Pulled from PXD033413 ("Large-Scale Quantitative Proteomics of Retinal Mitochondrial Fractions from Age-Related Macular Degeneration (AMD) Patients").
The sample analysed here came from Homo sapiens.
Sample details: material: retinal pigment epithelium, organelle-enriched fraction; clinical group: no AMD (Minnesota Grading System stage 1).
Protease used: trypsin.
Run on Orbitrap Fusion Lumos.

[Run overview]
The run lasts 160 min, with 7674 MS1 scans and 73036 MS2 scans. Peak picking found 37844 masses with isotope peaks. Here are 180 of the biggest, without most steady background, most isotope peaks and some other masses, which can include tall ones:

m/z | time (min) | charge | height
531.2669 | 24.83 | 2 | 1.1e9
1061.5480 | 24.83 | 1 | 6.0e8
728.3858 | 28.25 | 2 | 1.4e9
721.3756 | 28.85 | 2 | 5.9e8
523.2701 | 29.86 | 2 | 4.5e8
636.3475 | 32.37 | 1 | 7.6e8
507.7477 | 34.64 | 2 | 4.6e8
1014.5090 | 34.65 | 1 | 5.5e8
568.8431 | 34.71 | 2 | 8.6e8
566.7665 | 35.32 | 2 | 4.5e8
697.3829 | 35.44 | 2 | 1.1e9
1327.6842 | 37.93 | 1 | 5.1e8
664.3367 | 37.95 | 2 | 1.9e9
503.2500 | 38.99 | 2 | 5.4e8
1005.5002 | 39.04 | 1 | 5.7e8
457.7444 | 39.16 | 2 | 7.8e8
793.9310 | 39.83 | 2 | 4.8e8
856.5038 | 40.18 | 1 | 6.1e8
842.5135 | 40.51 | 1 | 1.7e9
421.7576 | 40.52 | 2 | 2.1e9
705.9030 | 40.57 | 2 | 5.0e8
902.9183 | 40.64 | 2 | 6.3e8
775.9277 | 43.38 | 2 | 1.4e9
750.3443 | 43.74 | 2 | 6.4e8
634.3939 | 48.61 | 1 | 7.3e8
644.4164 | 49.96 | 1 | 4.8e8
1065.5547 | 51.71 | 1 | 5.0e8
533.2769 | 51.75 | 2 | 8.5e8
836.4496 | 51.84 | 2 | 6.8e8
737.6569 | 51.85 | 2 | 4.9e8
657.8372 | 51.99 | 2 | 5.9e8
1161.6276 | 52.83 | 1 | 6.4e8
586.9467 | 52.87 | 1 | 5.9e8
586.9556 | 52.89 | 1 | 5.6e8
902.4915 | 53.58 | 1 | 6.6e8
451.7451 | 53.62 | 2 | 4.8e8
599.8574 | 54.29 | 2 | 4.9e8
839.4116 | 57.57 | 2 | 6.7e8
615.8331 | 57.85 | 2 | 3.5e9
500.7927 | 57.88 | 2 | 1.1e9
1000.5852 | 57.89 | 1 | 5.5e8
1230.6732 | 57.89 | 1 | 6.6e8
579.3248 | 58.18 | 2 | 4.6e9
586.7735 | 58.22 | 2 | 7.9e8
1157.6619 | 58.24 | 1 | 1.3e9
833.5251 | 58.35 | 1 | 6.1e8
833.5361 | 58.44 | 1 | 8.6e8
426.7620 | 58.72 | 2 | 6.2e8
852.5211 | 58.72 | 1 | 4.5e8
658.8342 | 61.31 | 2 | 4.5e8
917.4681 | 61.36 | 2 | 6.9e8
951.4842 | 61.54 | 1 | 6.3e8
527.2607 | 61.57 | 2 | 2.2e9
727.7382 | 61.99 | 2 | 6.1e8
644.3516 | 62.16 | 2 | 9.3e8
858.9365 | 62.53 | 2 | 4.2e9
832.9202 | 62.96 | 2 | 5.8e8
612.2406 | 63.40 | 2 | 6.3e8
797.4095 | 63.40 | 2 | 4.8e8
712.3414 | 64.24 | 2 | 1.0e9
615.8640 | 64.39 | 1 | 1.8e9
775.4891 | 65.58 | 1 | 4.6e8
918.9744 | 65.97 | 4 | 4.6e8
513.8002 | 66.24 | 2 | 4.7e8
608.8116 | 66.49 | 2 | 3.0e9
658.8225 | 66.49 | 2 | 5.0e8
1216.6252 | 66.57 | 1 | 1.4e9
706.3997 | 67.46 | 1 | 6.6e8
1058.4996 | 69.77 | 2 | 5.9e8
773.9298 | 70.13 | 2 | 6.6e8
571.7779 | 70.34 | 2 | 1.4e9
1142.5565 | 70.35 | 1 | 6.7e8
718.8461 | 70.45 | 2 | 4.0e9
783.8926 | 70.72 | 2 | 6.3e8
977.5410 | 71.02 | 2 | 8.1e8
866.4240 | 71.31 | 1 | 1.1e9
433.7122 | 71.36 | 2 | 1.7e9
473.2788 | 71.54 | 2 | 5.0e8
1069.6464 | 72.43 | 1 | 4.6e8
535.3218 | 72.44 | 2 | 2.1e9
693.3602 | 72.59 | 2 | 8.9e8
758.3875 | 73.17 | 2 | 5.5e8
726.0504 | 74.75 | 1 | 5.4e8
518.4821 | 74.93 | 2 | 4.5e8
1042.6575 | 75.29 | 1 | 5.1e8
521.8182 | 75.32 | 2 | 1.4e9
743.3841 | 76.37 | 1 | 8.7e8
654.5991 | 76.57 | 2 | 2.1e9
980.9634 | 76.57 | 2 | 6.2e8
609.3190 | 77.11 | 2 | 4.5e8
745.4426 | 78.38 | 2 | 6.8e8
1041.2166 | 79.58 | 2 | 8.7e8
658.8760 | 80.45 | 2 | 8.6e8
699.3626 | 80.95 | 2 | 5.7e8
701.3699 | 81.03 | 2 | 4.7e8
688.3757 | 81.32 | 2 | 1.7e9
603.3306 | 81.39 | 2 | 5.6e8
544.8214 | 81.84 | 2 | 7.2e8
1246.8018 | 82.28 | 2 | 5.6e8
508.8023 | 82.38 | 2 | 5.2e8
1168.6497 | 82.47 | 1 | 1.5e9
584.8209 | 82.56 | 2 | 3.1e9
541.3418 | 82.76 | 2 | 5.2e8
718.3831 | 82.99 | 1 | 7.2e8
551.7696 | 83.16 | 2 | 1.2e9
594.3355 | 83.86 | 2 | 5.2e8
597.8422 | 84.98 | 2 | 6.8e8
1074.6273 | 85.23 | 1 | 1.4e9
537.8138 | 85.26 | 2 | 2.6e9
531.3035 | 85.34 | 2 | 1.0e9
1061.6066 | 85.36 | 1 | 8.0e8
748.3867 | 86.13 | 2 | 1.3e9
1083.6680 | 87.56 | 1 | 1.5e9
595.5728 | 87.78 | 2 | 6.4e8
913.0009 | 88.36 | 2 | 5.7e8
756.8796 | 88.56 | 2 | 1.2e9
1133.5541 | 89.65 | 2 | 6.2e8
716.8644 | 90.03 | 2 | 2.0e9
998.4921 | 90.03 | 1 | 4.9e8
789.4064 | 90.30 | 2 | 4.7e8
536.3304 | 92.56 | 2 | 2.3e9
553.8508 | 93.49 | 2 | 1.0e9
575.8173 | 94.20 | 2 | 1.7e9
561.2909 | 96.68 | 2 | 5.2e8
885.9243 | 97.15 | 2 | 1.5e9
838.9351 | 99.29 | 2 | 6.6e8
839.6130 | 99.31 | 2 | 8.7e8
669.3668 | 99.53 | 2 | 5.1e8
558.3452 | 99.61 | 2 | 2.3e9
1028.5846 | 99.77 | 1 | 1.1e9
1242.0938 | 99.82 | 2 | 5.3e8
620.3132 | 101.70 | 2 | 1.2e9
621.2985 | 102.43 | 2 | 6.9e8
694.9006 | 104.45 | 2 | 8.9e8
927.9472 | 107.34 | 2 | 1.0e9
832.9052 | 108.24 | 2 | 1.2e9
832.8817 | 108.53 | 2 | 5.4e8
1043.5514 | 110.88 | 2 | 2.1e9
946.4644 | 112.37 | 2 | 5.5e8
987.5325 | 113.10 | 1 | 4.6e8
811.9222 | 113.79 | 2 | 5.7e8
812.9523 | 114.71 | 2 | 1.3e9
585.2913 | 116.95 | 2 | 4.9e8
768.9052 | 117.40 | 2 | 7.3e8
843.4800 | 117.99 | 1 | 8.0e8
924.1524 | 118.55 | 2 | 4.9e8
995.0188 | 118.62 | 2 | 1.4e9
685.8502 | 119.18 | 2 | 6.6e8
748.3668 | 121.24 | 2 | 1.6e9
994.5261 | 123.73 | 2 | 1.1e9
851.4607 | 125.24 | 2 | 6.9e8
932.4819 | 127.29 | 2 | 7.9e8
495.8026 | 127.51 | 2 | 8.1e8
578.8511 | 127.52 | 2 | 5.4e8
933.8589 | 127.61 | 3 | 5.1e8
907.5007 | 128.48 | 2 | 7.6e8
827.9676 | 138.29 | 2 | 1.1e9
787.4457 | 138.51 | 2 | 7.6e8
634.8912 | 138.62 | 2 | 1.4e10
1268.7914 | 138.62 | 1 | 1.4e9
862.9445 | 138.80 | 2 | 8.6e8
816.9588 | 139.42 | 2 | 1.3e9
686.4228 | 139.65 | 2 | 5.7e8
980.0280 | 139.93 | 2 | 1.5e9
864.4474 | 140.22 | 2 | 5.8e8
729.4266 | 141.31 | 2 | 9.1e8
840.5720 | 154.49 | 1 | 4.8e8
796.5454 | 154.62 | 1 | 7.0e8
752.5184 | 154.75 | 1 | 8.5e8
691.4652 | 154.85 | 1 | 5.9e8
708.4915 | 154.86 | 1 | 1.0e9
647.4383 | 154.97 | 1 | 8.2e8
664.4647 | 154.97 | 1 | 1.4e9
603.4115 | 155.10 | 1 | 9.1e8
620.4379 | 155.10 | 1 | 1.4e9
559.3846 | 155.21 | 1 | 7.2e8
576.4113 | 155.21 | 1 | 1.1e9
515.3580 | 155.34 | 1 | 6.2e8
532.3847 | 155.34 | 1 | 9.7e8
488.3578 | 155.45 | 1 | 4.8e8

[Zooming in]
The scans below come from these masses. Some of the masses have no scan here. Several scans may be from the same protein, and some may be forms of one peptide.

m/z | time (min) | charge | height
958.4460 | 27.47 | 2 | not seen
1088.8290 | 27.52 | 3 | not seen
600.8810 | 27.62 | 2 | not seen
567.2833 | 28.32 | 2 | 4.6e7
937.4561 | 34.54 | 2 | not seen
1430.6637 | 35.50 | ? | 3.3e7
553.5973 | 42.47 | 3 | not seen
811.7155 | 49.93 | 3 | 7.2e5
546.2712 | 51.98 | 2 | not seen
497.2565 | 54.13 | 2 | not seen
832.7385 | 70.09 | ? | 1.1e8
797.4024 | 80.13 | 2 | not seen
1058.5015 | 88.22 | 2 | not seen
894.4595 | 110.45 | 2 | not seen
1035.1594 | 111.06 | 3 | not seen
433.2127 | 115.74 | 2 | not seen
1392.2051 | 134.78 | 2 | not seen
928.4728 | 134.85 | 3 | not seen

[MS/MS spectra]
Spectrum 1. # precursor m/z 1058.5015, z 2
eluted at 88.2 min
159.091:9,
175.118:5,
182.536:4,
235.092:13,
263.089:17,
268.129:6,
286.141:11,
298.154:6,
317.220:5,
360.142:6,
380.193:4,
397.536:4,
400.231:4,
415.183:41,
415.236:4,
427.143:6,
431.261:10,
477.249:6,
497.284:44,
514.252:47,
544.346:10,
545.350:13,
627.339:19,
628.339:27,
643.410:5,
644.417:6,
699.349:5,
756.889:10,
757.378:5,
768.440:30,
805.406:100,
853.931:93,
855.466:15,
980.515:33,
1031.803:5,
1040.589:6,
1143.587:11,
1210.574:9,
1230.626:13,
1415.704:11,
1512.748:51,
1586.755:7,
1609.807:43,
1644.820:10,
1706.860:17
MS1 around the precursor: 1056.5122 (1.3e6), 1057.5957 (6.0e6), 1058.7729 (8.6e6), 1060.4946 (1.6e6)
Interpreted peaks: 175.118: y1+; 235.092: a2+; 263.089: b2+; 380.193: PPGQ internal; 400.231: y3+; 477.249: PPPGQ internal; 497.284: y4+; 699.349: y13-H2O++; 756.889: y14++; 768.440: y7+; 805.406: y15++; 853.931: y16++; 980.515: y9+; 1143.587: y10+; 1230.626: y11+; 1415.704: y13+; 1512.748: y14+; 1609.807: y15+; 1706.860: y16+
Ranking:
  MMFPPPGQSYPDSALPPQR (confidence 0.99)

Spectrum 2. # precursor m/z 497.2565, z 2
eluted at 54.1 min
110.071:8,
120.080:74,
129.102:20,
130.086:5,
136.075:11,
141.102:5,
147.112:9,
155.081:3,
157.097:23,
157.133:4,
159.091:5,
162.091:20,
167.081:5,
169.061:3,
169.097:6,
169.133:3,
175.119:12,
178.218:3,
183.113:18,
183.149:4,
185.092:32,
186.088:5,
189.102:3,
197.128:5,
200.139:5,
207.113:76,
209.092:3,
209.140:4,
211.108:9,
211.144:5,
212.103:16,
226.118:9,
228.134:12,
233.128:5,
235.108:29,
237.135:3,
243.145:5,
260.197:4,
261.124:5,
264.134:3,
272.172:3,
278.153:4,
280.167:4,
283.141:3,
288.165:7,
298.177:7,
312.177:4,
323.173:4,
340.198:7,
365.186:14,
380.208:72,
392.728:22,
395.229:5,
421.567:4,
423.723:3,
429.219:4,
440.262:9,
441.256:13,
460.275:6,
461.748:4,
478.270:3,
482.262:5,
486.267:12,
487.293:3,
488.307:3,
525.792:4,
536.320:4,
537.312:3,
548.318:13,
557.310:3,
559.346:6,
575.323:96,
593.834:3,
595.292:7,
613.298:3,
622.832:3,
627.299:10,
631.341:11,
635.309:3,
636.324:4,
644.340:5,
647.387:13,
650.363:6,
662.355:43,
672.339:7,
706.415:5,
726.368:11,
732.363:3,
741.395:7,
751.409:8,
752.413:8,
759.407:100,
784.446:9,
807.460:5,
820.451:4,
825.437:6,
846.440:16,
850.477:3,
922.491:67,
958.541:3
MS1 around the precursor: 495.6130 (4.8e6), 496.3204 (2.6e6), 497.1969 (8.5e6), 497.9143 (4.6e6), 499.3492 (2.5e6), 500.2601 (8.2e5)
Interpreted peaks: 120.080: imm F; 129.102: y1-H2O+; 130.086: y1-NH3+; 147.112: y1+; 157.097: SP-CO internal; 167.081: SP-H2O internal; 183.149: PL-CO internal; 185.092: SP internal; 207.113: a2+; 211.144: PL internal; 235.108: b2+; 261.124: y2-NH3+; 278.153: y2+; 280.167: SPL-H2O internal; 288.165: y5++; 298.177: SPL internal; 365.186: y3+; 380.208: y7++; 395.229: PSPL internal; 423.723: y8++; 429.219: PLSM internal; 478.270: y4+; 482.262: PSPLS internal; 557.310: y5-H2O+; 575.323: y5+; 613.298: PSPLSM internal; 644.340: y6-H2O+; 662.355: y6+; 741.395: y7-H2O+; 759.407: y7+; 846.440: y8+
Ranking:
  FSPSPLSMK (confidence 0.99)

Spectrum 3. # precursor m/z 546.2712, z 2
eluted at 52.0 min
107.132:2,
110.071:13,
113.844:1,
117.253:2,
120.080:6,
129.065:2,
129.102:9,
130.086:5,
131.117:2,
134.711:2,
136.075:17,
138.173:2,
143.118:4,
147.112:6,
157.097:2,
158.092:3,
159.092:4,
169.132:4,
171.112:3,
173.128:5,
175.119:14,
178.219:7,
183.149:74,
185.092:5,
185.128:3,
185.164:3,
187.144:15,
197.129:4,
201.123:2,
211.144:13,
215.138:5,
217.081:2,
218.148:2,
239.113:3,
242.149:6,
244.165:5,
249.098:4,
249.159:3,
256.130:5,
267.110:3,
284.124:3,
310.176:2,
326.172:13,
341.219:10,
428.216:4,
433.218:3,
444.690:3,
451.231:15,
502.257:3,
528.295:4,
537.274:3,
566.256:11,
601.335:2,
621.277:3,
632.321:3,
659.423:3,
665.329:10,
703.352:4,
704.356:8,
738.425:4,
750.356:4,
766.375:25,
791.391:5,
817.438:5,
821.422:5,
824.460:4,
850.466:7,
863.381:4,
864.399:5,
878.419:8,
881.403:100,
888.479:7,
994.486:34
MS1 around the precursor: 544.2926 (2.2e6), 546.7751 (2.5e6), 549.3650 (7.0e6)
Interpreted peaks: 120.080: imm F; 158.092: y1-NH3+; 173.128: TV-CO internal; 175.119: y1+; 183.149: a2+; 201.123: TV internal; 211.144: b2+; 217.081: DT internal; 326.172: b3+; 433.218: y3-H2O+; 451.231: y3+; 566.256: y4+; 665.329: y5+; 766.375: y6+; 881.403: y7+; 994.486: y8+
Ranking:
  PIDTVDFER (confidence 0.99)

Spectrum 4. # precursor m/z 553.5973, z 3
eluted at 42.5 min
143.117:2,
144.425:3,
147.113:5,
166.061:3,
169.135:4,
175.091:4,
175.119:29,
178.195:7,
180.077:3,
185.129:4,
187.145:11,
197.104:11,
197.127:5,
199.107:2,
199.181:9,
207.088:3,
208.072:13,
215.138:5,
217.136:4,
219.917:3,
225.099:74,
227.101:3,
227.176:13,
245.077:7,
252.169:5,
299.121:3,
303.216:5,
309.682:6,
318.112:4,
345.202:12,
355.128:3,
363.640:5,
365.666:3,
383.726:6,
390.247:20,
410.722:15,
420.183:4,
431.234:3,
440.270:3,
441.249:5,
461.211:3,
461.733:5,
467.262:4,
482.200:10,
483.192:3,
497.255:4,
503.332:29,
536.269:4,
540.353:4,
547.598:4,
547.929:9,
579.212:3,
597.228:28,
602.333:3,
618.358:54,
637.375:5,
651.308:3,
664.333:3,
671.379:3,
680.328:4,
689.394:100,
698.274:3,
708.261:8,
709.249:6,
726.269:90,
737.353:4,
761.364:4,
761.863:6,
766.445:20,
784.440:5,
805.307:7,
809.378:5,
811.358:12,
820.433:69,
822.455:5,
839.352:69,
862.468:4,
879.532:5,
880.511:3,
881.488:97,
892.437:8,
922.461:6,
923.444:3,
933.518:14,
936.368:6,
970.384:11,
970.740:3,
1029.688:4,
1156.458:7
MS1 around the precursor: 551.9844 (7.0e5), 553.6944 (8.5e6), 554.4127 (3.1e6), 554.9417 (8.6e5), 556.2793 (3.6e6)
Interpreted peaks: 175.119: y1+; 197.104: a2+; 207.088: b2-H2O+; 225.099: b2+; 245.077: DE internal; 252.169: y4++; 299.121: b5++; 303.216: y2+; 309.682: y5++; 318.112: MAD internal; 345.202: y6++; 355.128: b6-NH3++; 363.640: b6++; 390.247: y3+; 410.722: y7++; 420.183: b7++; 467.262: y8++; 482.200: b4+; 503.332: y4+; 547.598: precursor-H2O+++; 547.929: precursor-NH3+++; 579.212: b5-H2O+; 597.228: b5+; 618.358: y5+; 671.379: y6-H2O+; 689.394: y6+; 698.274: a6+; 708.261: b6-H2O+; 709.249: b6-NH3+; 726.269: b6+; 761.364: y13++; 761.863: y13++ isotope; 811.358: a7+; 820.433: y7+; 839.352: b7+; 933.518: y8+; 970.384: b8+; 1156.458: b10+
Ranking:
  HSEQDELMADISKR (confidence 0.99)

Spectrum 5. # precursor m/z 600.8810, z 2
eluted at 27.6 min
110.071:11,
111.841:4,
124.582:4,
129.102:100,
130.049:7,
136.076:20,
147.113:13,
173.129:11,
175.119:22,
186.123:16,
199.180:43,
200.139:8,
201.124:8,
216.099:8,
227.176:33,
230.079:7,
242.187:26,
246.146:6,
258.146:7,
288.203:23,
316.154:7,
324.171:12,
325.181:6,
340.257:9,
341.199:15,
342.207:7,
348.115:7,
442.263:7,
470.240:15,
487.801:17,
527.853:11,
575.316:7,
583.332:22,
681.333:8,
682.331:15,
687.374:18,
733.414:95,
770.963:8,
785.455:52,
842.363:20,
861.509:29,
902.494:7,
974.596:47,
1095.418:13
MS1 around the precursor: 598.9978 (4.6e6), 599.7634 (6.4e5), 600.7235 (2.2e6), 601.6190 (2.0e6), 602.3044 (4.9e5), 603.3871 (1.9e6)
Interpreted peaks: 110.071: imm H; 130.049: y1-NH3+; 199.180: a2+; 227.176: b2+; 246.146: y2+; 340.257: b3+; 487.801: y8++; 527.853: b9++; 733.414: y6+; 861.509: y7+; 974.596: y8+
Ranking:
  LILKPRPHVQ (confidence 0.98)

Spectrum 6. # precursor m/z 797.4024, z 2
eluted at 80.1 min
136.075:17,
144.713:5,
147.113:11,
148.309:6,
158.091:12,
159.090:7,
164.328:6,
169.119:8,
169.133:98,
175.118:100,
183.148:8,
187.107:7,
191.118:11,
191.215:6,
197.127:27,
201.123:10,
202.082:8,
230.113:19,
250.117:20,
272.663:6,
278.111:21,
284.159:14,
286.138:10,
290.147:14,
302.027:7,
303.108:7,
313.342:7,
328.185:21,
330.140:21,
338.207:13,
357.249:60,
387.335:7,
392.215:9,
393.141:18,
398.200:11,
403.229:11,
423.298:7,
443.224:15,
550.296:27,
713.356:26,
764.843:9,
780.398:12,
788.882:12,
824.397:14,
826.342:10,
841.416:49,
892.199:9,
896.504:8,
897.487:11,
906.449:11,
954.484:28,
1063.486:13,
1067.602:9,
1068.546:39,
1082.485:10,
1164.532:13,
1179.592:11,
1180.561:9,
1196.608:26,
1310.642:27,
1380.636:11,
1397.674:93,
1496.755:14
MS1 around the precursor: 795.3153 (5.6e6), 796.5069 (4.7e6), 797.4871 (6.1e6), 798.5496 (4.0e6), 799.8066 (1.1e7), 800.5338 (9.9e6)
Interpreted peaks: 136.075: imm Y; 158.091: y1-NH3+; 169.133: a2+; 175.118: y1+; 187.107: VS internal; 197.127: b2+; 202.082: SN internal; 284.159: b3+; 290.147: y2+; 330.140: SNQ internal; 398.200: b4+; 403.229: y3+; 550.296: y4+; 713.356: y5+; 788.882: precursor-NH3++; 824.397: y6-NH3+; 841.416: y6+; 1068.546: y8+; 1196.608: y9+; 1310.642: y10+; 1380.636: y11-NH3+; 1397.674: y11+; 1496.755: y12+
Ranking:
  PVSNQNIQYFLDR (confidence 0.99)

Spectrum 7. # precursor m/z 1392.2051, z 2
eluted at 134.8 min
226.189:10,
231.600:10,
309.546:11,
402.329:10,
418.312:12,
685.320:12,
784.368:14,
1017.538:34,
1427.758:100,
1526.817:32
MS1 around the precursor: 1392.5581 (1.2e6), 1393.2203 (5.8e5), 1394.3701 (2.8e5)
Interpreted peaks: 1017.538: y9+; 1427.758: y13+; 1526.817: y14+
Ranking:
  AATTEPTEVEEVVPALEPTETLLSEK (confidence 0.60)

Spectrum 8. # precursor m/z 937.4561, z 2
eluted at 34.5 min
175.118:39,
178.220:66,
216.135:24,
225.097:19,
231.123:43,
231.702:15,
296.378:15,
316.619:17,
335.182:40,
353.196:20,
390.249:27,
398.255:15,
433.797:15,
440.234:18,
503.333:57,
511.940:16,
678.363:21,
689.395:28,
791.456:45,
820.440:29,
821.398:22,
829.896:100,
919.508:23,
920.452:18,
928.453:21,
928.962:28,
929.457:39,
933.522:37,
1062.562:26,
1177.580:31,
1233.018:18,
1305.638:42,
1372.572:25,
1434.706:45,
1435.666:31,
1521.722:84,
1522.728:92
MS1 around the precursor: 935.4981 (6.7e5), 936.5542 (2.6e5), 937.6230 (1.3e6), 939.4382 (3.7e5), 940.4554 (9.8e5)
Compared with scan 4, the neutral mass is about 215.13 Da heavier. Recurring here: that scan's y1+, y3+, y4+, y6+, y7+ and y8+.
Interpreted peaks: 175.118: y1+; 216.135: b2+; 225.097: HS internal; 335.182: b3-H2O+; 353.196: b3+; 390.249: y3+; 503.333: y4+; 689.395: y6+; 820.440: y7+; 829.896: y14++; 928.453: precursor-H2O++; 928.962: precursor-NH3++; 929.457: precursor-NH3++ isotope; 933.522: y8+; 1062.562: y9+; 1177.580: y10+; 1305.638: y11+; 1434.706: y12+; 1521.722: y13+; 1522.728: y13+ isotope
Ranking:
  SKHSEQDELMADISKR (confidence 0.99)

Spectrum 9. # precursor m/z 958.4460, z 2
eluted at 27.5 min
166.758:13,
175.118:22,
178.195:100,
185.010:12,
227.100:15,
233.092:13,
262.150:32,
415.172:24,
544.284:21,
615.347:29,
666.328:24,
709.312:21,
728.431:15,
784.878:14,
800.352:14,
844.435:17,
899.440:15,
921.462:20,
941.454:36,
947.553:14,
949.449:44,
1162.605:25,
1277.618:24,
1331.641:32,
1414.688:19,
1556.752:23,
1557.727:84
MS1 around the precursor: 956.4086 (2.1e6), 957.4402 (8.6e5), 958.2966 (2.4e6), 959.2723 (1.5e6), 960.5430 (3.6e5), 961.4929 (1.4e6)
Interpreted peaks: 175.118: y1+; 262.150: y2+; 415.172: b3+; 709.312: y7+; 921.462: y9+; 949.449: precursor-H2O++; 1162.605: y11+; 1414.688: y13+
Ranking:
  YNHSHDQLVLTGSSDSR (confidence 0.99)

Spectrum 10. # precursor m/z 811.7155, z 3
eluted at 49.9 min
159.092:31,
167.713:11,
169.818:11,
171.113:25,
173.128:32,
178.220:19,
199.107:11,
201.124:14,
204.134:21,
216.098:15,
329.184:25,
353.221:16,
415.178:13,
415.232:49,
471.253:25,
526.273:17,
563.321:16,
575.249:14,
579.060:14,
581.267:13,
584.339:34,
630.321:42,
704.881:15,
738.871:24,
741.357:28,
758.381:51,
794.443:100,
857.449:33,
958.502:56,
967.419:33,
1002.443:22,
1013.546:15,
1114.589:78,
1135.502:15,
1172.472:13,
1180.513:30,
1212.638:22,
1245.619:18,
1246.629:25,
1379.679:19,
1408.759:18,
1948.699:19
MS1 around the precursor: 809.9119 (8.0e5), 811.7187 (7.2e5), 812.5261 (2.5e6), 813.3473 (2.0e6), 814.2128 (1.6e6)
Interpreted peaks: 159.092: imm W; 171.113: a2+; 173.128: VT-CO internal; 199.107: b2+; 201.124: VT internal; 204.134: y2+; 216.098: QS internal; 329.184: TVQ internal; 415.178: b4+; 415.232: y5+; 630.321: b6+; 741.357: y8-NH3+; 758.381: y8+; 857.449: y9+; 958.502: y10+; 1002.443: b9+; 1114.589: y12+; 1135.502: b22-NH3++; 1245.619: y13+; 1246.629: y13+ isotope
Ranking:
  PTSESKEDQWMGVTVQSQGPGGK (confidence 0.98)

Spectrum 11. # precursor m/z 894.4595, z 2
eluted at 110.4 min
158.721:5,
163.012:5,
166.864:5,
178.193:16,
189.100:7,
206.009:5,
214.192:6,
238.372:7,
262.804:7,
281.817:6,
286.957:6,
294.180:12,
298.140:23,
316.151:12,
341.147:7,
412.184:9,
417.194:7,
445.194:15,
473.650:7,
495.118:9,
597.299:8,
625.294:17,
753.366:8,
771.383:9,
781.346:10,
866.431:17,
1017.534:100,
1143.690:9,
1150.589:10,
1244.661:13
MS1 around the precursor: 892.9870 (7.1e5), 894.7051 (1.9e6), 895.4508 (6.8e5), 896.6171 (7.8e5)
Interpreted peaks: 294.180: y2+; 298.140: b3-H2O+; 316.151: b3+; 341.147: PQD internal; 412.184: PQDA internal; 417.194: a4+; 445.194: b4+; 625.294: PQDANV internal; 771.383: b7+; 1017.534: y9+; 1244.661: y11+
Ranking:
  DSLEVNIPQDANVVFK (confidence 0.90)

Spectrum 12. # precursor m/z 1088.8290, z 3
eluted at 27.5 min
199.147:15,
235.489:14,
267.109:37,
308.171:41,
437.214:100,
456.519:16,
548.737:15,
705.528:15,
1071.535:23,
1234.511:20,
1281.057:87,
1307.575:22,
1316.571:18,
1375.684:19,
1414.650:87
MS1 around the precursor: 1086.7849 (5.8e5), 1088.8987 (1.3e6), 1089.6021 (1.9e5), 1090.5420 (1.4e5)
Interpreted peaks: no ion series assigned
Ranking: no peptide assigned

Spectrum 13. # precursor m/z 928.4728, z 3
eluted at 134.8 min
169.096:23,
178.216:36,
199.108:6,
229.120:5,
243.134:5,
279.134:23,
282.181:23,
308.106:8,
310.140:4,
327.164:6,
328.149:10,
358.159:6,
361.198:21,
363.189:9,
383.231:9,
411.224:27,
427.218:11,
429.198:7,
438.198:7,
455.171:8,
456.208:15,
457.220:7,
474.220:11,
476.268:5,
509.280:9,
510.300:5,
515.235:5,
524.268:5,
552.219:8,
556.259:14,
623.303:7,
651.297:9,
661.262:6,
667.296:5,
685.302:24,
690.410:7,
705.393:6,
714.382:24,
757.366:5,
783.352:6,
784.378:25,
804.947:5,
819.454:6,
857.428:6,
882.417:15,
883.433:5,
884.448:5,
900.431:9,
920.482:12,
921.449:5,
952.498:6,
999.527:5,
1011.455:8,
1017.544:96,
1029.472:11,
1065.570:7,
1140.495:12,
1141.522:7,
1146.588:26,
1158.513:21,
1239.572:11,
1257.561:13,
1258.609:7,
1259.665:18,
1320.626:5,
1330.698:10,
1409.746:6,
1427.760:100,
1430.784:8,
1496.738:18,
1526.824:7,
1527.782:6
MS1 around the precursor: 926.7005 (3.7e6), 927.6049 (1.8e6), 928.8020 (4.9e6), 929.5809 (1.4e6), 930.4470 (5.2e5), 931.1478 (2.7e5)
Interpreted peaks: 169.096: PA internal; 199.108: PT internal; 243.134: LE internal; 282.181: PAL internal; 310.140: TEP-H2O internal; 327.164: b4-H2O+; 328.149: TEP internal; 358.159: EVE internal; 363.189: y3+; 411.224: PALE internal; 427.218: PTEV internal; 429.198: TTEP internal; 456.208: b5-H2O+; 474.220: b5+; 476.268: y4+; 509.280: y9++; 556.259: PTEVE internal; 685.302: PTEVEE internal; 690.410: y6+; 705.393: y13-H2O++; 714.382: y13++; 783.352: b8-H2O+; 804.947: y15-NH3++; 819.454: y7+; 882.417: b9-H2O+; 900.431: b9+; 920.482: y8+; 999.527: y9-H2O+; 1011.455: b10-H2O+; 1017.544: y9+; 1029.472: b10+; 1140.495: b11-H2O+; 1146.588: y10+; 1158.513: b11+; 1239.572: b12-H2O+; 1257.561: b12+; 1259.665: y11+; 1330.698: y12+; 1409.746: y13-H2O+; 1427.760: y13+; 1526.824: y14+
Ranking:
  AATTEPTEVEEVVPALEPTETLLSEK (confidence 0.99)

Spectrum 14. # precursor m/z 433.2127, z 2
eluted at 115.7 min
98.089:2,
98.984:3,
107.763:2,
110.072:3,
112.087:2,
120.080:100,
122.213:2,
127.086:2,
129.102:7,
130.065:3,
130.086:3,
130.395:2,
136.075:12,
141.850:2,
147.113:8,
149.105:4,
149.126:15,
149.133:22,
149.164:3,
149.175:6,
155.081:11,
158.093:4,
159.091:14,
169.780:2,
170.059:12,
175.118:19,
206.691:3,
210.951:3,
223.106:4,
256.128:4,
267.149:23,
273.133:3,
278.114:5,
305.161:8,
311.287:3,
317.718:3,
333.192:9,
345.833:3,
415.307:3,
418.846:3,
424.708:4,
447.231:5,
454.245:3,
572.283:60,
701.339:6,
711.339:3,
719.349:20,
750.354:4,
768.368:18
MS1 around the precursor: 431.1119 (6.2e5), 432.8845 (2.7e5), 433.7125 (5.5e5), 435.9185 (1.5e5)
Interpreted peaks: 127.086: a2+; 129.102: y1-H2O+; 130.086: y1-NH3+; 136.075: imm Y; 147.113: y1+; 155.081: b2+; 159.091: imm W; 256.128: b3+; 333.192: y2+; 424.708: precursor-NH3++; 447.231: y3+; 711.339: y5+; 750.354: y6-H2O+; 768.368: y6+
Ranking:
  PGTYNWK (confidence 0.99)

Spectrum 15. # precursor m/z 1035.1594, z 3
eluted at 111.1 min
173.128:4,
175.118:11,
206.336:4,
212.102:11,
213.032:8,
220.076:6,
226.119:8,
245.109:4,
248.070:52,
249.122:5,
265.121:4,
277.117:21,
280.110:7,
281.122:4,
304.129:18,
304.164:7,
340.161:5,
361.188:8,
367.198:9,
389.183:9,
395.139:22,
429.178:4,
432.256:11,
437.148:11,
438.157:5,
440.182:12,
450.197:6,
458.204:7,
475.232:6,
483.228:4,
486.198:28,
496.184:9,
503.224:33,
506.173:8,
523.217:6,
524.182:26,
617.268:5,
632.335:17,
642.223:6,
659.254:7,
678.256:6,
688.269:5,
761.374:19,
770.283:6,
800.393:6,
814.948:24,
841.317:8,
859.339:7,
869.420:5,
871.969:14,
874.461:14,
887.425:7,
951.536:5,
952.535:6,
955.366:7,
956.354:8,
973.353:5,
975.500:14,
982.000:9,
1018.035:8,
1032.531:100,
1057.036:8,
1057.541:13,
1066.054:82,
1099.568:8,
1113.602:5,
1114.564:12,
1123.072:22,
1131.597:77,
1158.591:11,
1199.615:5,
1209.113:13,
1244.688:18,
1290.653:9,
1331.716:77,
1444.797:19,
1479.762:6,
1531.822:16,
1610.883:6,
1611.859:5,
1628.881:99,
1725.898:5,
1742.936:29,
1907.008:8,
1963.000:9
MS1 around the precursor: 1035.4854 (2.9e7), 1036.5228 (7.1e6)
Interpreted peaks: 175.118: y1+; 212.102: NP internal; 220.076: a2+; 226.119: PAG internal; 248.070: b2+; 249.122: FE-CO internal; 277.117: FE internal; 304.164: y2+; 340.161: NPAG internal; 389.183: PAGY internal; 395.139: b3+; 432.256: y3+; 437.148: C(cam)FE internal; 440.182: FEY internal; 450.197: YTAN internal; 496.184: a4+; 503.224: PAGYN internal; 506.173: b4-H2O+; 524.182: b4+; 632.335: y5+; 761.374: y6+; 770.283: b6-H2O+; 814.948: y15++; 841.317: b7-H2O+; 859.339: b7+; 871.969: y16++; 874.461: y7+; 955.366: b8-H2O+; 956.354: b8-NH3+; 973.353: b8+; 975.500: y8+; 982.000: y18++; 1032.531: y9+; 1057.036: y20-H2O++; 1057.541: y20-NH3++; 1066.054: y20++; 1113.602: y10-H2O+; 1114.564: y10-NH3+; 1123.072: y21++; 1131.597: y10+; 1158.591: y22++; 1209.113: y23++; 1244.688: y11+; 1290.653: y24++; 1331.716: y12+; 1444.797: y13+; 1531.822: y14+; 1610.883: y15-H2O+; 1611.859: y15-NH3+; 1628.881: y15+; 1725.898: y16-NH3+; 1742.936: y16+; 1963.000: y18+
Ranking:
  SC(cam)FEYTANPAGYNPSISIVGTLEAEKER (confidence 0.99)

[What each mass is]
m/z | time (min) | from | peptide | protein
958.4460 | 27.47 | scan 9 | YNHSHDQLVLTGSSDSR | EIPR1
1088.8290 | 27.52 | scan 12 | not assigned | -
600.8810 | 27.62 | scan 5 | LILKPRPHVQ | CNEP1R1
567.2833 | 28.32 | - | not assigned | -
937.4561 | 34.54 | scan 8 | SKHSEQDELMADISKR | MIA2
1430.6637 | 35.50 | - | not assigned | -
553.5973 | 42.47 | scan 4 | HSEQDELMADISKR | MIA2
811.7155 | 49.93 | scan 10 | PTSESKEDQWMGVTVQSQGPGGK | ITGA6
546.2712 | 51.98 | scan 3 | PIDTVDFER | QARS1
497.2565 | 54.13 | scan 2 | FSPSPLSMK | PDK2 (or a close relative)
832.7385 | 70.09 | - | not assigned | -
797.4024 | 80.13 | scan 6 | PVSNQNIQYFLDR | PDK2
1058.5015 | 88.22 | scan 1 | MMFPPPGQSYPDSALPPQR | MIA2 (or a close relative)
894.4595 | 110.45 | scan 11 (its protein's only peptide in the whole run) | DSLEVNIPQDANVVFK | TXNDC16 (rests on one peptide)
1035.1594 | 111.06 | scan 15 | SC(cam)FEYTANPAGYNPSISIVGTLEAEKER | ITGA6
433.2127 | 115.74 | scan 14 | PGTYNWK | ITGA6 (or a close relative)
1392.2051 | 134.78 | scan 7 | AATTEPTEVEEVVPALEPTETLLSEK (uncertain) | BCL2L13, if the peptide is right
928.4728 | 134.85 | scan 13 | AATTEPTEVEEVVPALEPTETLLSEK | BCL2L13

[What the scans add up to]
- Scans 1, 4 and 8: 3 peptides of Melanoma inhibitory activity protein 2 (MIA2, Q96PC5). These scans cover residues 765-780 and 1213-1231 of its 1412 residues. 1 of the peptides could also come from a close relative.
- Scans 2 and 6: 2 peptides of [Pyruvate dehydrogenase (acetyl-transferring)] kinase isozyme 2, mitochondrial (PDK2, Q15119). These scans cover residues 26-34 and 145-157 of its 407 residues. 1 of the peptides could also come from a close relative.
- Scans 10, 14 and 15: 3 peptides of Integrin alpha-6 (ITGA6, P23229). These scans cover residues 105-127, 208-214 and 540-567 of its 1130 residues. 1 of the peptides could also come from a close relative.